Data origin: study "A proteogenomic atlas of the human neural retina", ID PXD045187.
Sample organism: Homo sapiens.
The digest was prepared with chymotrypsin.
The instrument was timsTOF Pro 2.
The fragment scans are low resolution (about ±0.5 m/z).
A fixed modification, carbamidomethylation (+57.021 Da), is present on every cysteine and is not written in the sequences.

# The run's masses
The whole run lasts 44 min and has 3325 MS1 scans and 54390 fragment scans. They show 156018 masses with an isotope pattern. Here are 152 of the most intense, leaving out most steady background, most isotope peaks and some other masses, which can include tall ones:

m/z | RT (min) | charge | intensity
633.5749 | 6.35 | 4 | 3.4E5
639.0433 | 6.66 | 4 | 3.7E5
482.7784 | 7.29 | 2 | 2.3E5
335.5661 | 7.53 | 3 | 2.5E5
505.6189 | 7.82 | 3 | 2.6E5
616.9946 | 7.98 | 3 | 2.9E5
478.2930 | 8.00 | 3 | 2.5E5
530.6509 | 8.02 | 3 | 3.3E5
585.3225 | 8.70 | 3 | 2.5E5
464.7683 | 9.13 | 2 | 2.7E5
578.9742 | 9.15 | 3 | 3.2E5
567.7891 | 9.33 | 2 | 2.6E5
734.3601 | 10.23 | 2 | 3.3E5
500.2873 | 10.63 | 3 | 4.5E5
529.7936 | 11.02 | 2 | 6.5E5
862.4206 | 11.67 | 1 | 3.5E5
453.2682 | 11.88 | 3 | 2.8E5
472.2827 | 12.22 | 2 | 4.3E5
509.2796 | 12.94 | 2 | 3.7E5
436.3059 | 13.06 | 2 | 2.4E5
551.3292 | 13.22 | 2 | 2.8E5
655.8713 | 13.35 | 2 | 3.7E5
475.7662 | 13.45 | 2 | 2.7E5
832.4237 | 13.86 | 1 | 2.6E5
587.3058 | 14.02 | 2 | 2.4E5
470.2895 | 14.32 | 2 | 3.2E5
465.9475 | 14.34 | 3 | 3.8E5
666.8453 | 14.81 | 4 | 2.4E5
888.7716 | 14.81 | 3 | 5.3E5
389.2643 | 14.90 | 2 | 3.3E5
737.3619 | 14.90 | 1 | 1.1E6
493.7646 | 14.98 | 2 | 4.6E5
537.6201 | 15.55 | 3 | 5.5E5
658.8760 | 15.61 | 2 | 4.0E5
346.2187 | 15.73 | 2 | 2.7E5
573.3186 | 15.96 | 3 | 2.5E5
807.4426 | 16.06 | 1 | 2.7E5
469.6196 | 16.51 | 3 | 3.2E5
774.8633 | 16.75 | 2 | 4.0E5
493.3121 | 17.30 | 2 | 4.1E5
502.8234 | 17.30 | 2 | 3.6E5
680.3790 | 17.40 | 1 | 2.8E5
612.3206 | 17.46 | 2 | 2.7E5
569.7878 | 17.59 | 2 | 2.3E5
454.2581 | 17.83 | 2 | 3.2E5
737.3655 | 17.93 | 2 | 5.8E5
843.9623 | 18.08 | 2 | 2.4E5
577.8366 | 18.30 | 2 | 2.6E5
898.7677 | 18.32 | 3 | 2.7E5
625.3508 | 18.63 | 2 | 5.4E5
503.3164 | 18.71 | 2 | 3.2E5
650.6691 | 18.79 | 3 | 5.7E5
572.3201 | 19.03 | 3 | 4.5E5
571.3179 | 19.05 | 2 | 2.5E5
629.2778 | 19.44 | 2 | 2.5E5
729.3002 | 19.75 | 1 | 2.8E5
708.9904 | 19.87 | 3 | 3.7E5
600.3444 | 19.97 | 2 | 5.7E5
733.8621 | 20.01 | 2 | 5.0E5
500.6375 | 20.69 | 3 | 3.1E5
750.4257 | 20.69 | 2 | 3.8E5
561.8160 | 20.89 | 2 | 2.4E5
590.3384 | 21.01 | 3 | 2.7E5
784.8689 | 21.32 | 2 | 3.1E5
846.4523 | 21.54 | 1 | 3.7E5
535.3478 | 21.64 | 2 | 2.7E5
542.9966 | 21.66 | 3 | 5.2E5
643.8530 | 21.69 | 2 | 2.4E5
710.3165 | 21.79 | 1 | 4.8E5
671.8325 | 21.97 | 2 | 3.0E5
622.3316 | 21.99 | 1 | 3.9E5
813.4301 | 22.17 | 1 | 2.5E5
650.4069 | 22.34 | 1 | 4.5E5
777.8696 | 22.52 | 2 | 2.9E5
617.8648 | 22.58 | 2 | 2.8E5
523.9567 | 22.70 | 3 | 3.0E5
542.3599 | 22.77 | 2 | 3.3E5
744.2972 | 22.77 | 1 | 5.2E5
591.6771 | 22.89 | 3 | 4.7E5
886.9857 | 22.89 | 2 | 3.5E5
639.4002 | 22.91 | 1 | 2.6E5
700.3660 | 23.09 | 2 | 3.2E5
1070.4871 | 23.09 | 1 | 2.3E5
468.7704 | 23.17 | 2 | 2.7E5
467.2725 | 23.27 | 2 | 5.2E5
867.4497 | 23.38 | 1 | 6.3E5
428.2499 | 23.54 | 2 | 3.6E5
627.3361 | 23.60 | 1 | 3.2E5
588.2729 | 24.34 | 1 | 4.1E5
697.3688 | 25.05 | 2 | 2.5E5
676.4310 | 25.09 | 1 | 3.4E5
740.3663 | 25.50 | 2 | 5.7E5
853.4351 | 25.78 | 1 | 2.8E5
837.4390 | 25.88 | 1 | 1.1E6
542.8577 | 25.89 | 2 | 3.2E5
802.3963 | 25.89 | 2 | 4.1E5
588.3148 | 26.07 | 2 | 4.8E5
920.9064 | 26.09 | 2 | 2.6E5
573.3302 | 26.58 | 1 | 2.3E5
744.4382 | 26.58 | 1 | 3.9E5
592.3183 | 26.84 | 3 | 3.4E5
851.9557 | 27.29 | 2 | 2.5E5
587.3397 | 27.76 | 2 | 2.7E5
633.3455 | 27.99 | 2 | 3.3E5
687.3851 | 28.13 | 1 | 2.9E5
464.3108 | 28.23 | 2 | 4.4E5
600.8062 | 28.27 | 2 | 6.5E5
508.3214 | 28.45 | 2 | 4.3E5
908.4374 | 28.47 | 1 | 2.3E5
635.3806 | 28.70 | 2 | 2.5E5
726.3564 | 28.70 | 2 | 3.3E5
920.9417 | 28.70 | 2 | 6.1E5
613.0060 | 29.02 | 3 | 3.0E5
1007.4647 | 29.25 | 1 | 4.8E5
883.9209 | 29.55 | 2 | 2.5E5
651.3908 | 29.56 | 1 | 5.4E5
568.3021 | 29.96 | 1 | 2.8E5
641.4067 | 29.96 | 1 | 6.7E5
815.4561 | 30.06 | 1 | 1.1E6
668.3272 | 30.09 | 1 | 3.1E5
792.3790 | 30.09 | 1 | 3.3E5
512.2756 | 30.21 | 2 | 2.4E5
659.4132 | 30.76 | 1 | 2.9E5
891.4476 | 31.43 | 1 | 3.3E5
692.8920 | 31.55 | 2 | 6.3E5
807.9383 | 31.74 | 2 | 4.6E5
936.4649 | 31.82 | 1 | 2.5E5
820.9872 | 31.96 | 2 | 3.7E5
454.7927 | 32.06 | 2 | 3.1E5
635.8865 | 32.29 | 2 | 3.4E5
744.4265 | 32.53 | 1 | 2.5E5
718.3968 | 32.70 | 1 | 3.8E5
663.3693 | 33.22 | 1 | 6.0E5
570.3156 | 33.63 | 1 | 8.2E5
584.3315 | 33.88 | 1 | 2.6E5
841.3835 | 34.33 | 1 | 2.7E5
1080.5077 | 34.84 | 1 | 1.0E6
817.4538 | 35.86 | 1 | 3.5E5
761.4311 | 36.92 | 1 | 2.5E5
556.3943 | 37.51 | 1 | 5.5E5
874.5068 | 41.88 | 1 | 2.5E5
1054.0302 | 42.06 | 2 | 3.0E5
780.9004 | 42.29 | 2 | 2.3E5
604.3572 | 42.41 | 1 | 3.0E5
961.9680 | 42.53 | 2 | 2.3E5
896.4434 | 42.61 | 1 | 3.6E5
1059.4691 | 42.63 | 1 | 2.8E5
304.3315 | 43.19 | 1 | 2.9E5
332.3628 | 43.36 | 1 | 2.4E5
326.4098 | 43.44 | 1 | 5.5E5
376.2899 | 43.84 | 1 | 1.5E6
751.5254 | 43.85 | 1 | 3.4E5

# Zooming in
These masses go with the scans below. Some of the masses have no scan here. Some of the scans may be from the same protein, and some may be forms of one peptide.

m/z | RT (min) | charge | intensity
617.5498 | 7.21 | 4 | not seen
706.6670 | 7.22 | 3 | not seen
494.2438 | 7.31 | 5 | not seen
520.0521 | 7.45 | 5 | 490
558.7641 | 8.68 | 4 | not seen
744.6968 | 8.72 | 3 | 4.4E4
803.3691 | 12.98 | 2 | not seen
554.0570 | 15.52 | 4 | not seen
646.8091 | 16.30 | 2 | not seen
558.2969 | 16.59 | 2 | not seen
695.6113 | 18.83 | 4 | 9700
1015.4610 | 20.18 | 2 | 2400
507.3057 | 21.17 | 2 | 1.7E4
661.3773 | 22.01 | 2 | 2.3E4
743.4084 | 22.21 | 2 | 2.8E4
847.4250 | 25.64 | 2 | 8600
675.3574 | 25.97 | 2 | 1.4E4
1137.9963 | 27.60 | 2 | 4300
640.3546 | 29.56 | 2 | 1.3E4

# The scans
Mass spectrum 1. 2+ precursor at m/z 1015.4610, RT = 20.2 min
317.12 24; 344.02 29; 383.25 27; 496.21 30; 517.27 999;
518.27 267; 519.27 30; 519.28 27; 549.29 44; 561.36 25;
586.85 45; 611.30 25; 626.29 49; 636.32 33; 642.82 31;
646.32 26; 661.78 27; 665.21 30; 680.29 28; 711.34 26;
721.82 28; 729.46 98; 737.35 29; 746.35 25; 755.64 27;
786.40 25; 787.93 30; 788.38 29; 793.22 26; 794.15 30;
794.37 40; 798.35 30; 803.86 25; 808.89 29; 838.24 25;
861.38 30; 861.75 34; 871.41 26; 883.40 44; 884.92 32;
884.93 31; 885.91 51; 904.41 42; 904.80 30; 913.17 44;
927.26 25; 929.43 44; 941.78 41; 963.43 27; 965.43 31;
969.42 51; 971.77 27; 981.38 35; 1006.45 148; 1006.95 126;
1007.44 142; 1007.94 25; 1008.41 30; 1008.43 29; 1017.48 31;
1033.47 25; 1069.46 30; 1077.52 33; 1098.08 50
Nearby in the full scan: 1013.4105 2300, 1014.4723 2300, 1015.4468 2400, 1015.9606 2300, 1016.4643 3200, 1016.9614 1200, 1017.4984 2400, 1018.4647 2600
Proposed peptide: GDFTKSTGSTSSQTQPGTGW
Confidence: 99%
Protein: Adaptin ear-binding coat-associated protein 2 (NECAP2, Q9NVZ3)
Annotated peaks:
517.27  y5
518.27  y5 13C
1006.45  p-H2O²⁺
729.46  y7-NH3
549.29  b5
794.37  b8
636.32  b6
965.43  b10-NH3
1069.46  b11
737.35  b7
746.35  y7

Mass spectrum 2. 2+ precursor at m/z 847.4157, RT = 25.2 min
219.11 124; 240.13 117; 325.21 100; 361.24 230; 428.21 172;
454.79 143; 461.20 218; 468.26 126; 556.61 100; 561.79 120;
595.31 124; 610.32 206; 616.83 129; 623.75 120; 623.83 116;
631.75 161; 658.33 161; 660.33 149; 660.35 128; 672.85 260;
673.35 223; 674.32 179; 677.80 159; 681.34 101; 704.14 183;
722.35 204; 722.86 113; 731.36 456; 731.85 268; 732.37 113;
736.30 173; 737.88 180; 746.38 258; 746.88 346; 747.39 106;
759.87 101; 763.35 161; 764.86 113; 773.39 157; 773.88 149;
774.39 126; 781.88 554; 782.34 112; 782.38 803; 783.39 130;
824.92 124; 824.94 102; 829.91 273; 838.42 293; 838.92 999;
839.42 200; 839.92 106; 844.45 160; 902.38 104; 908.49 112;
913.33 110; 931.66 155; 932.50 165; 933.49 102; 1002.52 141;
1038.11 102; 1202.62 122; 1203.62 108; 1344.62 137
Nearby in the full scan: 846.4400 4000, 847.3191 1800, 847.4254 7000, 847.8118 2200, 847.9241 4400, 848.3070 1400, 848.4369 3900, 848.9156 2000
Proposed peptide: TTFPNKELADESQTL
Confidence: 99%
Protein: NSFL1 cofactor p47 (NSFL1C, Q9UNZ2)
Annotated peaks:
781.88  b14²⁺
731.36  b13²⁺
838.42  p-H2O²⁺
672.85  y12²⁺
746.38  y13²⁺ or y7-NH3
361.24  y3
763.35  y7
931.66  b8
1002.52  b9
1344.62  y12

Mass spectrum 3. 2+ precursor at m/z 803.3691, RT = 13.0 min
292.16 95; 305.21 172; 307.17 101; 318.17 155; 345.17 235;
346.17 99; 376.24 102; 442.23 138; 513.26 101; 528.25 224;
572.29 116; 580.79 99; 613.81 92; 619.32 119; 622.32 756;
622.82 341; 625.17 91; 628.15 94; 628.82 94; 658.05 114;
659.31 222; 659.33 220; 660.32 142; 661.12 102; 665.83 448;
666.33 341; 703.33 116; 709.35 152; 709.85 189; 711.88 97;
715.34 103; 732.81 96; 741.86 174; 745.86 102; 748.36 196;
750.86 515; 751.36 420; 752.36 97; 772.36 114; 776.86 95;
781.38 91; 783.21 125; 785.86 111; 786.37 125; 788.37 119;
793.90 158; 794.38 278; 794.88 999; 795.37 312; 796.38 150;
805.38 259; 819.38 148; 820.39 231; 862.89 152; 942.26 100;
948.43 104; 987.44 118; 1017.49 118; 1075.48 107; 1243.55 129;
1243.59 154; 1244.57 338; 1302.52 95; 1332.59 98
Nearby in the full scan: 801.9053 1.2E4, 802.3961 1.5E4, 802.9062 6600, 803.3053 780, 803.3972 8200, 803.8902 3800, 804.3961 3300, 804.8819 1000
Proposed peptide: STSSPAQQAENEAKAS
Confidence: 99%
Protein: NSFL1 cofactor p47 (NSFL1C, Q9UNZ2)
Annotated peaks:
622.32  y12²⁺
750.86  b15²⁺ or y15-H2O²⁺
665.83  y13²⁺
794.38  p-H2O²⁺
345.17  b4-H2O
659.31  b7
748.36  y7
305.21  y3
1243.59  y12
709.35  y14²⁺
819.38  y8
442.23  b5-H2O
619.32  y6
987.44  b10
1075.48  y10
376.24  y4
513.26  b6-H2O

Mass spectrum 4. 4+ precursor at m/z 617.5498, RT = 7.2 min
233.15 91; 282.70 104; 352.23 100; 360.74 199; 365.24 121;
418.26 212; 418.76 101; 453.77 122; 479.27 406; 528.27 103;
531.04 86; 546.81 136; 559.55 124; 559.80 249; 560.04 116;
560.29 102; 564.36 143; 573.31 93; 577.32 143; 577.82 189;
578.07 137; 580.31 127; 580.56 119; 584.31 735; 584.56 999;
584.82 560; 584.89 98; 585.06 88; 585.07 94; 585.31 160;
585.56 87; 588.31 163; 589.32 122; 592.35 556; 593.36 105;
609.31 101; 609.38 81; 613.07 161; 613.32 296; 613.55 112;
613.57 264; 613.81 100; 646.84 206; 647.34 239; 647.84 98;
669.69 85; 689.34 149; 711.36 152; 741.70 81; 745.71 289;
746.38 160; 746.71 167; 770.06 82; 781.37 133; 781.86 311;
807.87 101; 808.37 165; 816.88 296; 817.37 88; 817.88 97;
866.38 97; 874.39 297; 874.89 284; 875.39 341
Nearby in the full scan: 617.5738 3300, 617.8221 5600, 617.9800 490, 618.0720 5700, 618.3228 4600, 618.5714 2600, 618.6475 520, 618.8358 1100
Proposed peptide: ARHNLKDAGEAEEGKRDKNDVD
Confidence: 99%
Protein: S-arrestin (SAG, P10523)
Annotated peaks:
592.35  b5
479.27  b4
874.39  y16²⁺
613.32  p-H2O⁴⁺
816.88  y15²⁺
418.26  b7²⁺
646.84  b12²⁺
360.74  b6²⁺
711.36  b13²⁺
546.81  b10²⁺
781.37  y14²⁺
365.24  b3
593.36  b5 13C
233.15  y2

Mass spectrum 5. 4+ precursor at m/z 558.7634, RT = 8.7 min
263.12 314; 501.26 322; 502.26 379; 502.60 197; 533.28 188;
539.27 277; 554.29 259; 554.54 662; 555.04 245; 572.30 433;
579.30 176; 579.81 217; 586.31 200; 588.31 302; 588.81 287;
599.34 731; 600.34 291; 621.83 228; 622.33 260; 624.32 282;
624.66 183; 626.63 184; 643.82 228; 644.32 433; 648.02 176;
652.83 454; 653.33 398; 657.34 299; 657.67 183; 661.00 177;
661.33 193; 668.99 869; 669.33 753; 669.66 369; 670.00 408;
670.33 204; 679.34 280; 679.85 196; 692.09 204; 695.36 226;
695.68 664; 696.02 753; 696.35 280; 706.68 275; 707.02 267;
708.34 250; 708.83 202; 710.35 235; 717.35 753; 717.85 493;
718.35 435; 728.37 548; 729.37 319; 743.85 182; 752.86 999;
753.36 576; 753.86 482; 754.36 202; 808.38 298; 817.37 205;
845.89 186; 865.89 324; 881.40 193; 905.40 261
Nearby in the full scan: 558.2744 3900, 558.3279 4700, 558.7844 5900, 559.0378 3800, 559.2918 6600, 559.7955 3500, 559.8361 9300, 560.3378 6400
Proposed peptide: NLKDAGEAEEGKRDKNDVDE
Confidence: 99%
Protein: S-arrestin (SAG, P10523)
Annotated peaks:
752.86  y13²⁺
696.02  b19³⁺
669.33  y18³⁺
717.35  y12²⁺
599.34  b6
554.54  p-H2O⁴⁺
728.37  b7
652.83  y11²⁺
729.37  b7 13C
263.12  y2
588.31  y10²⁺ or y16³⁺
600.34  b6 13C
710.35  b7-H2O
621.83  b12²⁺
817.37  y14²⁺ or y7-NH3
881.40  y16²⁺
845.89  y15²⁺

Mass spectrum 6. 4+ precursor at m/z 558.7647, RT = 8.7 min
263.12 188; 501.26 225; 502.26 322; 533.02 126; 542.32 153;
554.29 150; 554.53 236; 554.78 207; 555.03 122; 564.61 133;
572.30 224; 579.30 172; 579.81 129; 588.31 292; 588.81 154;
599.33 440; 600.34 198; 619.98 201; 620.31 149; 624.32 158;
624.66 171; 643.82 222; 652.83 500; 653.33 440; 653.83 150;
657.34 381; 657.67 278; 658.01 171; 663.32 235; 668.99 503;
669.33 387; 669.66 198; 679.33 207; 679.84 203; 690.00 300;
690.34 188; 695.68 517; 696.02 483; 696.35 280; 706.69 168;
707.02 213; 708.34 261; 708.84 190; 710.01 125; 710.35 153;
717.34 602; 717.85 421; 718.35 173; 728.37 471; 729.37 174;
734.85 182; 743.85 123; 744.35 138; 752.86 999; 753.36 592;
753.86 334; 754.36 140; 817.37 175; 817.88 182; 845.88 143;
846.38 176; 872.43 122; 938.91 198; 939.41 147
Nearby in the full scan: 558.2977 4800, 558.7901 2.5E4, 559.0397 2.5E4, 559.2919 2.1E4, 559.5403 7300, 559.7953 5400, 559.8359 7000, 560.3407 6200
Same precursor as scan 5 and at about the same time. The peaks in common include scan 5's b7, b19³⁺, y2, y11²⁺, y12²⁺, y13²⁺, y15²⁺ and y18³⁺.
Proposed peptide: NLKDAGEAEEGKRDKNDVDE
Confidence: 99%
Protein: S-arrestin (SAG, P10523)
Annotated peaks:
752.86  y13²⁺
717.34  y12²⁺
695.68  b19³⁺
668.99  y18³⁺
652.83  y11²⁺
728.37  b7
599.33  b6
657.34  b18³⁺
502.26  y13³⁺
588.31  y10²⁺ or y16³⁺
554.53  p-H2O⁴⁺
600.34  b6 13C
938.91  y17²⁺
263.12  y2
817.37  y14²⁺ or y7-NH3
729.37  b7 13C
542.32  b5
710.35  b7-H2O
845.88  y15²⁺

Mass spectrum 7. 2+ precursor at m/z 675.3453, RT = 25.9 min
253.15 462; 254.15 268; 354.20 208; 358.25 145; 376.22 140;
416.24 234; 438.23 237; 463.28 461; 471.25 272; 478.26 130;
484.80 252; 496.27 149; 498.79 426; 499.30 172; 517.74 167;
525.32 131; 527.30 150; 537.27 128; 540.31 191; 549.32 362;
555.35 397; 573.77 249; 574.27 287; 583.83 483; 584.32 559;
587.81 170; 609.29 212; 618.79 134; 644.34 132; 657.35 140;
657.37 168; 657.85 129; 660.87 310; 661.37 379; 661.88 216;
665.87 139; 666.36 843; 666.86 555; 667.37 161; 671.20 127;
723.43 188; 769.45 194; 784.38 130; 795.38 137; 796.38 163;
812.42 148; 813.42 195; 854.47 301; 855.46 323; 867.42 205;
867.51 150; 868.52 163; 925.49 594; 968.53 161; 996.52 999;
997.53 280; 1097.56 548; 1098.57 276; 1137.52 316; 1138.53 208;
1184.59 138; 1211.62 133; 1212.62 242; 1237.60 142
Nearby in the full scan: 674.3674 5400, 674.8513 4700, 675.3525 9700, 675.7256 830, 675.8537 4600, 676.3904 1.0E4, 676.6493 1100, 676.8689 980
Proposed peptide: IVDARPAMAATSF
Confidence: 99%
Protein: NSFL1 cofactor p47 (NSFL1C, Q9UNZ2)
Annotated peaks:
996.52  b10
666.36  p-H2O²⁺
925.49  b9
1097.56  b11
253.15  y2
463.28  b9²⁺
498.79  b10²⁺
555.35  b5
549.32  b11²⁺
1137.52  y11
854.47  b8
997.53  b10 13C
1098.57  b11 13C
609.29  y6-H2O
354.20  y3
1138.53  y11 13C
723.43  b7
968.53  a10
527.30  a5
496.27  y5
1184.59  b12
795.38  y8
618.79  y12²⁺
478.26  y5-H2O
537.27  b5-H2O

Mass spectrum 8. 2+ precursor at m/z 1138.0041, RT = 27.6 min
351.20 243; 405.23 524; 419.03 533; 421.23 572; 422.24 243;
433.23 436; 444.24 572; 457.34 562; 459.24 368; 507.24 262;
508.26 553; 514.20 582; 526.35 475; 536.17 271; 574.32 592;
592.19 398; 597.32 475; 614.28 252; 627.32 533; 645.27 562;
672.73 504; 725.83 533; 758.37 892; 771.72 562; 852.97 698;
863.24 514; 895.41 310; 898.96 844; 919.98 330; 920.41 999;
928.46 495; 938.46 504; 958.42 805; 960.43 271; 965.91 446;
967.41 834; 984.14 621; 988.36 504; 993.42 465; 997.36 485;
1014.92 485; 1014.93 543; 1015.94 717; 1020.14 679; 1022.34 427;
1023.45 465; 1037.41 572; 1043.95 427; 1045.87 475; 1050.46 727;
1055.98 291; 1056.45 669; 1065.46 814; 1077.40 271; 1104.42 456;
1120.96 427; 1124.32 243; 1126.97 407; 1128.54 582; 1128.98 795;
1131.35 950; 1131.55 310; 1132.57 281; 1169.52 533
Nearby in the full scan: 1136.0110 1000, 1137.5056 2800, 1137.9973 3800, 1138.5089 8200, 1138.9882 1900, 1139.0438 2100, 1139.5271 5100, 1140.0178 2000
Proposed peptide: unidentified

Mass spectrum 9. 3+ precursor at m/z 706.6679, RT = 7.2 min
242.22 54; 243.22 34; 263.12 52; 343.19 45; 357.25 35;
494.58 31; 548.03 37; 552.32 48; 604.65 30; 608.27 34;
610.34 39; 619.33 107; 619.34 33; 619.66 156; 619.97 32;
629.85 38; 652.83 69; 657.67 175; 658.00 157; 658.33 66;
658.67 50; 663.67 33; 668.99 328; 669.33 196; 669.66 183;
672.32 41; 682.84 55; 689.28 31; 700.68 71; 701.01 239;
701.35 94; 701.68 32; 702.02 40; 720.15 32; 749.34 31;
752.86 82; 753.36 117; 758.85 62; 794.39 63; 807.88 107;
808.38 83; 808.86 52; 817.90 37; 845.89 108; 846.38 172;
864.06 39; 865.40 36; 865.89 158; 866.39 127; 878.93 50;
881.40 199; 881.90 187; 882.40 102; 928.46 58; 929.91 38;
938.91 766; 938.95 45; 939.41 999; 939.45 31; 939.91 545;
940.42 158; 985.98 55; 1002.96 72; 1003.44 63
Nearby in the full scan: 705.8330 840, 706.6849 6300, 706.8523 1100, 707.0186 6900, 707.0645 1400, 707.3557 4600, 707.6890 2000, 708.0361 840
Compared with scan 5, this peptide measures about 114.04 Da lighter. Shared peaks include that scan's y2, y11²⁺, y13²⁺, y15²⁺, y16²⁺ and y18³⁺. Moved by the same mass, divided by the ion's charge: scan 5's b19³⁺ to 657.67 (b18³⁺ here).
Proposed peptide: LKDAGEAEEGKRDKNDVDE
Confidence: 99%
Protein: S-arrestin (SAG, P10523)
Annotated peaks:
939.41  y17²⁺
668.99  y18³⁺
881.40  y16²⁺
657.67  b18³⁺
619.66  b17³⁺
845.89  y15²⁺
808.38  y14-H2O²⁺
752.86  y13²⁺
1002.96  y18²⁺
652.83  y11²⁺
928.46  b17²⁺
985.98  b18²⁺
242.22  b2
263.12  y2
878.93  b16²⁺
357.25  b3

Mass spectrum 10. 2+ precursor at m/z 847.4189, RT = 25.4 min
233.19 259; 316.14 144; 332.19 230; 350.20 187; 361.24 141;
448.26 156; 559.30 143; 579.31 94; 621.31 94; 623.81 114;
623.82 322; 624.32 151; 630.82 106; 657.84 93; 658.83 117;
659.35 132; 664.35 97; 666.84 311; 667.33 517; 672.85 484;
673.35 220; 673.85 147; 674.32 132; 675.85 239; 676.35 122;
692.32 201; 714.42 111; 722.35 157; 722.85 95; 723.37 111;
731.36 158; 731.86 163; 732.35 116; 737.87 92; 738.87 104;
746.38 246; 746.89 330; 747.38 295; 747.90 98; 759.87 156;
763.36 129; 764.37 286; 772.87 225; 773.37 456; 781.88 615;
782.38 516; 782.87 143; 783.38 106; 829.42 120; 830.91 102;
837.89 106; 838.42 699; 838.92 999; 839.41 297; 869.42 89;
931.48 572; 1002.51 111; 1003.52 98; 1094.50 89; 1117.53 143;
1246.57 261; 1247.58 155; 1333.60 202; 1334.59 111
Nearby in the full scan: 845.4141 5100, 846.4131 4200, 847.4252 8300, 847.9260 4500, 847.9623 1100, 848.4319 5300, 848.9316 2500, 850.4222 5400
Same precursor as scan 2 and at about the same time. Recurring here: scan 2's b8, b9, b13²⁺, b14²⁺, y3, y7 and y12²⁺.
Proposed peptide: TTFPNKELADESQTL
Confidence: 99%
Protein: NSFL1 cofactor p47 (NSFL1C, Q9UNZ2)
Annotated peaks:
838.42  p-H2O²⁺
781.88  b14²⁺
931.48  b8
667.33  b12²⁺
672.85  y12²⁺
623.82  b11²⁺
1246.57  b11
233.19  y2
746.38  y13²⁺ or y7-NH3
332.19  b3-H2O
1333.60  b12
692.32  y6
350.20  b3
731.36  b13²⁺
448.26  y4
1247.58  y11
559.30  y5-H2O or b10²⁺
1117.53  b10
361.24  y3
763.36  y7
1002.51  b9
1334.59  b12 13C

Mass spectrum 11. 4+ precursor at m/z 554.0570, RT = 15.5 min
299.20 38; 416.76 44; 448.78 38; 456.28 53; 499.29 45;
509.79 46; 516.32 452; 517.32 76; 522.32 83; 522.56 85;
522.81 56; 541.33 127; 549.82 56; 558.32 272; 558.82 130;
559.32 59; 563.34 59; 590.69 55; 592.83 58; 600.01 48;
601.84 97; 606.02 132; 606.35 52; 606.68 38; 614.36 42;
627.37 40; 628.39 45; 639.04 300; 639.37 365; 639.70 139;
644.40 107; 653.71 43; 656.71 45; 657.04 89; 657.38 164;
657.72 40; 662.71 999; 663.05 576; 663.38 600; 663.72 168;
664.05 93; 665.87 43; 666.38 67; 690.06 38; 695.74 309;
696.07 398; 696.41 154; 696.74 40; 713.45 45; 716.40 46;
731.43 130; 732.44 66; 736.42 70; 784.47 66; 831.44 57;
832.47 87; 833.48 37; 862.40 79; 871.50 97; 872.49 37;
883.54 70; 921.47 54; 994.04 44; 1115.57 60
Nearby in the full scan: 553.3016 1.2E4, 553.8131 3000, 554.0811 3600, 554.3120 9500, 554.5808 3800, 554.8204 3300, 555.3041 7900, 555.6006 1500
Proposed peptide: GAVAVERVTKSPGETSKPRPF
Confidence: 99%
Protein: NSFL1 cofactor p47 (NSFL1C, Q9UNZ2)
Annotated peaks:
662.71  y18³⁺
516.32  y4
696.07  y19³⁺
639.37  y17³⁺
558.32  y10²⁺
606.02  y16³⁺
731.43  y6
644.40  y5
601.84  y11²⁺
657.04  y12-H2O²⁺ or y18-H2O³⁺
832.47  y7
517.32  y4 13C
883.54  b9
732.44  y6 13C
1115.57  y10
716.40  y13²⁺
665.87  y12²⁺
299.20  b4
833.48  y7 13C

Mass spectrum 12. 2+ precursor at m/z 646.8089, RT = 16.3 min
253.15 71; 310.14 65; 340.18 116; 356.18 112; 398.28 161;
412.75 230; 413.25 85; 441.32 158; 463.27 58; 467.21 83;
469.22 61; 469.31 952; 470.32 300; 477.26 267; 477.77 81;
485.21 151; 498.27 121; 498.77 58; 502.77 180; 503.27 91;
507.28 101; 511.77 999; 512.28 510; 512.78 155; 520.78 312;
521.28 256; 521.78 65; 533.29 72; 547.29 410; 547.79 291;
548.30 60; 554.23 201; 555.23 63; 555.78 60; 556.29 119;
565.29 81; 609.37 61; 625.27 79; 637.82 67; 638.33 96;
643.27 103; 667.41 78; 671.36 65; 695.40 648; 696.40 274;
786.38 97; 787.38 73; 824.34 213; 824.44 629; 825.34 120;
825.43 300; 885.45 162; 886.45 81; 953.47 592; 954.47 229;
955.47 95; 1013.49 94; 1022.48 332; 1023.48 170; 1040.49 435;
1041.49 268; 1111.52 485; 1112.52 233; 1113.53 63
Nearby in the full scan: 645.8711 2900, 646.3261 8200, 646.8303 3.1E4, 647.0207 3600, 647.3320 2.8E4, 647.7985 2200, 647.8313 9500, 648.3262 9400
Proposed peptide: RLGAAPEEESAY
Confidence: 99%
Protein: NSFL1 cofactor p47 (NSFL1C, Q9UNZ2)
Annotated peaks:
469.31  b5
695.40  b7
953.47  b9
1111.52  b11
1040.49  b10
1022.48  b10-H2O
520.78  b10²⁺
470.32  b5 13C
696.40  b7 13C
1041.49  b10 13C
477.26  b9²⁺
1112.52  b11 13C
954.47  b9 13C
824.34  y7
398.28  b4
441.32  a5
556.29  b11²⁺
340.18  y3
667.41  a7
637.82  p-H2O²⁺
310.14  b3-NH3

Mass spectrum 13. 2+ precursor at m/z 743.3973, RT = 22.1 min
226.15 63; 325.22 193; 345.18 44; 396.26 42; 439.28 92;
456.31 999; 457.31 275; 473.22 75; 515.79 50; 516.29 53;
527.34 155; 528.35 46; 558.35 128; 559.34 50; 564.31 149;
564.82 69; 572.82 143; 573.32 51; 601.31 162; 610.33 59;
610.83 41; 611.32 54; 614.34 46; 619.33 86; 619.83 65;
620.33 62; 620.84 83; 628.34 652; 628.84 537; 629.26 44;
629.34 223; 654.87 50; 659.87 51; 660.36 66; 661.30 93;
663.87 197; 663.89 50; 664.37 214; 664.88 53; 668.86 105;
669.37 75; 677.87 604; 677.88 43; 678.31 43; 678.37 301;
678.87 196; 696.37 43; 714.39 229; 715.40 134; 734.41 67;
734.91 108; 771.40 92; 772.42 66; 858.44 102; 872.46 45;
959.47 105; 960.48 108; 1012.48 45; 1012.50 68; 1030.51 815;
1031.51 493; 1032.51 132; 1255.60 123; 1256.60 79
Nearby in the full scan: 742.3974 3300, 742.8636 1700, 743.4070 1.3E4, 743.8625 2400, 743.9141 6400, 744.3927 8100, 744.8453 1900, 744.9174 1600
Proposed peptide: TGEGQKLGSTAPQVL
Confidence: 99%
Protein: NSFL1 cofactor p47 (NSFL1C, Q9UNZ2)
Annotated peaks:
456.31  y4
1030.51  b11
628.34  y6
677.87  b14²⁺
1031.51  b11 13C
457.31  y4 13C
714.39  b7
664.37  y13²⁺
601.31  b6
527.34  y5
564.31  b12²⁺
715.40  y7
1255.60  b13
959.47  b10
858.44  b9
771.40  b8
439.28  y4-NH3
1256.60  b13 13C
473.22  b5
1012.50  b11-H2O
734.41  p-H2O²⁺
610.33  y6-H2O
573.32  a6
515.79  b11²⁺
528.35  y5 13C
345.18  b4
696.37  b7-H2O

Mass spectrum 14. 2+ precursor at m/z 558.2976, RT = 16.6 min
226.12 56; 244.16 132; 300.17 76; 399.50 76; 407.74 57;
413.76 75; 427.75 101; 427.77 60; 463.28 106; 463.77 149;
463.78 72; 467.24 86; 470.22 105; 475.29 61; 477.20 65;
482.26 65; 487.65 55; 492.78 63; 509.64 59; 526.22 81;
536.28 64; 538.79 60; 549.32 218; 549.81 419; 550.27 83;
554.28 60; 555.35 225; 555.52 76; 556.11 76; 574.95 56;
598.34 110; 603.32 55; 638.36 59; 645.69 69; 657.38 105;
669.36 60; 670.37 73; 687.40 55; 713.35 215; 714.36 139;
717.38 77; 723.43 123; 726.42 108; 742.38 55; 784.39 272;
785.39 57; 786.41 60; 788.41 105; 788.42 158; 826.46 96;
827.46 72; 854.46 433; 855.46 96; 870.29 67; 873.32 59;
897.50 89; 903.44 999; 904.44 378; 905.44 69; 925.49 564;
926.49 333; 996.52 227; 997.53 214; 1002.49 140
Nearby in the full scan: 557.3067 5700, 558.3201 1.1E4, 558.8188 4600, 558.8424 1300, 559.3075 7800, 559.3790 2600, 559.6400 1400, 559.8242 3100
Compared with scan 7, the neutral mass is about 234.10 Da lighter. The peaks in common include that scan's b5, b7, b8, b9, b9²⁺ and b10. Shifted by that mass: that scan's y11 to 903.44 (y9 here).
Proposed peptide: IVDARPAMAAT
Confidence: 99%
Protein: NSFL1 cofactor p47 (NSFL1C, Q9UNZ2)
Annotated peaks:
903.44  y9
925.49  b9
854.46  b8
904.44  y9 13C
926.49  b9 13C
996.52  b10
555.35  b5
549.32  p-H2O²⁺
788.42  y8
1002.49  y10
244.16  y3-H2O
723.43  b7
463.28  b9²⁺
427.75  b8²⁺
826.46  a8
855.46  b8 13C
897.50  a9
717.38  y7
300.17  a3

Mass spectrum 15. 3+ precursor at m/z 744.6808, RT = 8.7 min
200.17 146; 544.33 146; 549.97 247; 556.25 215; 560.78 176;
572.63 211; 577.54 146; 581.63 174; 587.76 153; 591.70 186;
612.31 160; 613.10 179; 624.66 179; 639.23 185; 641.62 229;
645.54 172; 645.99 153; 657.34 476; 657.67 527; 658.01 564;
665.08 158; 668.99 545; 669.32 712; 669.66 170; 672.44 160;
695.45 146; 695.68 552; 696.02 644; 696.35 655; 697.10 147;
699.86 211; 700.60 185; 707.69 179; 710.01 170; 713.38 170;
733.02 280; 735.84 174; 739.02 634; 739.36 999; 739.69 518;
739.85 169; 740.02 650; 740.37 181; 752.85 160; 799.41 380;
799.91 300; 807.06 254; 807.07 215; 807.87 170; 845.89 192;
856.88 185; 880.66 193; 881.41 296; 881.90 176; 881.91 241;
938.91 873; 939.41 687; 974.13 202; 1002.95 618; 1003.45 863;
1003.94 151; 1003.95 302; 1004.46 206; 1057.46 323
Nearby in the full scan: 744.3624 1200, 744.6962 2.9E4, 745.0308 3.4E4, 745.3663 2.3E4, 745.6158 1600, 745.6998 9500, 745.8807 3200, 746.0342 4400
Same neutral mass as scan 5, at another charge and at about the same time. Shared peaks include that scan's b19³⁺, y13²⁺, y15²⁺, y16²⁺ and y18³⁺.
Proposed peptide: NLKDAGEAEEGKRDKNDVDE
Confidence: 90%
Protein: S-arrestin (SAG, P10523)
Annotated peaks:
938.91  y17²⁺
1003.45  y18²⁺
669.32  y18³⁺
696.02  b19³⁺
739.02  p-H2O³⁺
657.67  b18³⁺
799.41  b8
1057.46  b10
881.41  y16²⁺
699.86  b13²⁺
845.89  y15²⁺
752.85  y13²⁺
200.17  a2

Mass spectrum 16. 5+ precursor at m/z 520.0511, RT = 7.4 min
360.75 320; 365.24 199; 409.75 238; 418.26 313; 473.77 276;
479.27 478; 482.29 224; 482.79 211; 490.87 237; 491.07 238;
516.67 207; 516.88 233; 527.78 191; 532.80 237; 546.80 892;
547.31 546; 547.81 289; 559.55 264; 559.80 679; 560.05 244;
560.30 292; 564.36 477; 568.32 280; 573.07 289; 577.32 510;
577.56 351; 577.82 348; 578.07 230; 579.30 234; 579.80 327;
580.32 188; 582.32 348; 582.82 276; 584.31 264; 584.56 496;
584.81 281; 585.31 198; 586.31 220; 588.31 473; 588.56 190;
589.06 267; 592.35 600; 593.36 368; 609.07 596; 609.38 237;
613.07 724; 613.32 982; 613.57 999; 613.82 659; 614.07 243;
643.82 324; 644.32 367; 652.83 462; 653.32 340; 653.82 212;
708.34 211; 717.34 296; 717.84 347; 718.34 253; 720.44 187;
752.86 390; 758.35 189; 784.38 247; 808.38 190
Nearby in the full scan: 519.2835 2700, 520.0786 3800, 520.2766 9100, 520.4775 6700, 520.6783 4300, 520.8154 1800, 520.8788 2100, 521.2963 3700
Compared with scan 4, the neutral mass is about 129.05 Da heavier. Shared peaks include that scan's b3, b4, b5 and b10²⁺. Moved by the same mass, divided by the ion's charge: that scan's b7²⁺ to 482.29 (b9²⁺ here).
Proposed peptide: ARHNLKDAGEAEEGKRDKNDVDE
Confidence: 99%
Protein: S-arrestin (SAG, P10523)
Annotated peaks:
546.80  b10²⁺
592.35  b5
479.27  b4
652.83  y11²⁺
752.86  y13²⁺
582.32  b11²⁺
717.34  y12²⁺
482.29  b9²⁺
516.67  p-H2O⁵⁺
365.24  b3
720.44  b6

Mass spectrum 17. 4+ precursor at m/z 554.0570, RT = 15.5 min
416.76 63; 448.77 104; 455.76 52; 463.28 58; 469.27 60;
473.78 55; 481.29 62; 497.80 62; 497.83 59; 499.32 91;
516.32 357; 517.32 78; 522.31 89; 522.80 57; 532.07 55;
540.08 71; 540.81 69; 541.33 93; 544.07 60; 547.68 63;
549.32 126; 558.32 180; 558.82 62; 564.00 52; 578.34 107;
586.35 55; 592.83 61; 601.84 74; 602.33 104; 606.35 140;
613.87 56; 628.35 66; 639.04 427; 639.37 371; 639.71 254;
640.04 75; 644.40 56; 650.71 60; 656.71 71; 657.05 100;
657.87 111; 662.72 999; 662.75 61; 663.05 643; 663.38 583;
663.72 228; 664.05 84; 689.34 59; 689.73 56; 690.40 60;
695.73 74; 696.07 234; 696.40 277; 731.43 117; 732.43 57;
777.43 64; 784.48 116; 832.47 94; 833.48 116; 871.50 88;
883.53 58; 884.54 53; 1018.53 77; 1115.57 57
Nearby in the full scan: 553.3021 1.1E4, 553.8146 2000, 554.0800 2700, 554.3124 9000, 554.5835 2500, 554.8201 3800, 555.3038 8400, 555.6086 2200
The same precursor as scan 11 and at about the same time. The peaks in common include that scan's y7, y10, y10²⁺, y11²⁺, y16³⁺, y17³⁺, y18³⁺ and y19³⁺.
Proposed peptide: GAVAVERVTKSPGETSKPRPF
Confidence: 99%
Protein: NSFL1 cofactor p47 (NSFL1C, Q9UNZ2)
Annotated peaks:
662.72  y18³⁺
639.04  y17³⁺
516.32  y4
696.07  y19³⁺
558.32  y10²⁺
606.35  y16³⁺
731.43  y6
832.47  y7
499.32  y4-NH3 or a6
517.32  y4 13C
1018.53  y9
601.84  y11²⁺
883.53  b9
732.43  y6 13C
1115.57  y10
644.40  y5

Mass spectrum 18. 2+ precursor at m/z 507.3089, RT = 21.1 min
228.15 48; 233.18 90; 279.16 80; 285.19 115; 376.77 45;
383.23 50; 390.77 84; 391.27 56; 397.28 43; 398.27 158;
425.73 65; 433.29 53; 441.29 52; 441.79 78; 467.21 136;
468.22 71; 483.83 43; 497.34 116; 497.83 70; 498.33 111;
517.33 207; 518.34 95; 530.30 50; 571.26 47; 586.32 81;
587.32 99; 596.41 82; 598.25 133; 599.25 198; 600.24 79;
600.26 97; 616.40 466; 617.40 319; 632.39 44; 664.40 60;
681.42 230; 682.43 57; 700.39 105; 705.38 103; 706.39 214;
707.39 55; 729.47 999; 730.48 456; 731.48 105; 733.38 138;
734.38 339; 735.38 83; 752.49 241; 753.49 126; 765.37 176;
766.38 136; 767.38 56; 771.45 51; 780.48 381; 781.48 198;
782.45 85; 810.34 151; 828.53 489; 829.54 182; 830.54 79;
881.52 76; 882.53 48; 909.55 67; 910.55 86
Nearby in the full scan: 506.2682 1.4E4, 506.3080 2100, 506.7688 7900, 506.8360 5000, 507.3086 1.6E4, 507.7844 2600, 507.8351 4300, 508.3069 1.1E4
Proposed peptide: NAVIVQRLT
Confidence: 99%
Protein: NSFL1 cofactor p47 (NSFL1C, Q9UNZ2)
Annotated peaks:
729.47  y6
828.53  y7
616.40  y5
730.48  y6 13C
517.33  y4
829.54  y7 13C
398.27  b4
497.34  b5
285.19  b3
518.34  y4 13C
233.18  y2
881.52  y8-H2O

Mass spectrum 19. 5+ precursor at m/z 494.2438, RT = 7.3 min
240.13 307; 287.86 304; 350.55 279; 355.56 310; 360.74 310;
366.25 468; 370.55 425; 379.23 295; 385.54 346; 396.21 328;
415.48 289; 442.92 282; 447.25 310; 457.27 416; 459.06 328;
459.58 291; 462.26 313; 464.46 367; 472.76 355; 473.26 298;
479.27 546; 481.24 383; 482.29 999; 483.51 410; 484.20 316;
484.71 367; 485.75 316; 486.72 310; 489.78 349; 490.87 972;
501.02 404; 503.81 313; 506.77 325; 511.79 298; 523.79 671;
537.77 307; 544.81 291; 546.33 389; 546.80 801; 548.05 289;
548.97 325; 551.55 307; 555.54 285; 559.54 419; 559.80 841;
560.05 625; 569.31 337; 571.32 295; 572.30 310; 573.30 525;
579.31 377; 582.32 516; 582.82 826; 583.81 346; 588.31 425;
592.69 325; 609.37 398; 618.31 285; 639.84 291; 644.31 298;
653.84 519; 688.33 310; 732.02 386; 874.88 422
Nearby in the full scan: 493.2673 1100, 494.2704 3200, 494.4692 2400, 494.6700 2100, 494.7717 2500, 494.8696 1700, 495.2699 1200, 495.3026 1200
Compared with scan 16, this peptide measures about 129.04 Da lighter. The peaks in common include that scan's b4 and b11²⁺. Moved by the same mass, divided by the ion's charge: scan 16's y13²⁺ to 688.33 (y12²⁺ here).
Proposed peptide: ARHNLKDAGEAEEGKRDKNDVD
Confidence: 99%
Protein: S-arrestin (SAG, P10523)
Annotated peaks:
490.87  p-H2O⁵⁺
479.27  b4
582.32  b11²⁺
462.26  y4
688.33  y12²⁺
459.58  y12³⁺

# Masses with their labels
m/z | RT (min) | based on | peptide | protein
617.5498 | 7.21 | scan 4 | ARHNLKDAGEAEEGKRDKNDVD | SAG
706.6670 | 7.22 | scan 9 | LKDAGEAEEGKRDKNDVDE | SAG
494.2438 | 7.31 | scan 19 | ARHNLKDAGEAEEGKRDKNDVD | SAG
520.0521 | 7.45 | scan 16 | ARHNLKDAGEAEEGKRDKNDVDE | SAG
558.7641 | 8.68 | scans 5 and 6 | NLKDAGEAEEGKRDKNDVDE | SAG
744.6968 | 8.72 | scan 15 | NLKDAGEAEEGKRDKNDVDE | SAG
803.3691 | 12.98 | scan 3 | STSSPAQQAENEAKAS | NSFL1C
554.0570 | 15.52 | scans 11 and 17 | GAVAVERVTKSPGETSKPRPF | NSFL1C
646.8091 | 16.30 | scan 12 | RLGAAPEEESAY | NSFL1C
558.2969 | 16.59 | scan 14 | IVDARPAMAAT | NSFL1C
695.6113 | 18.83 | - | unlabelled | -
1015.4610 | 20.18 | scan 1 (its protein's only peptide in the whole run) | GDFTKSTGSTSSQTQPGTGW | NECAP2 (rests on one peptide)
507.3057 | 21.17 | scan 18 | NAVIVQRLT | NSFL1C
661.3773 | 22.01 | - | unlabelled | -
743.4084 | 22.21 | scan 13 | TGEGQKLGSTAPQVL | NSFL1C
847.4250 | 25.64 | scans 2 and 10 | TTFPNKELADESQTL | NSFL1C
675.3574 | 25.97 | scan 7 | IVDARPAMAATSF | NSFL1C
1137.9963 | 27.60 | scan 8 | unlabelled | -
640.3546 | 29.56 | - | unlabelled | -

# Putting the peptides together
- Scans 2, 3, 7, 10, 11, 12, 13, 14, 17 and 18: 8 peptides of NSFL1 cofactor p47 (NSFL1C, Q9UNZ2). These scans cover residues 130-150, 156-167, 254-284, 325-337, 341-355 and 362-370 of its 370 residues.
- Scans 4, 5, 6, 9, 15, 16 and 19: 4 peptides of S-arrestin (SAG, P10523). These scans cover residues 383-405 of its 405 residues.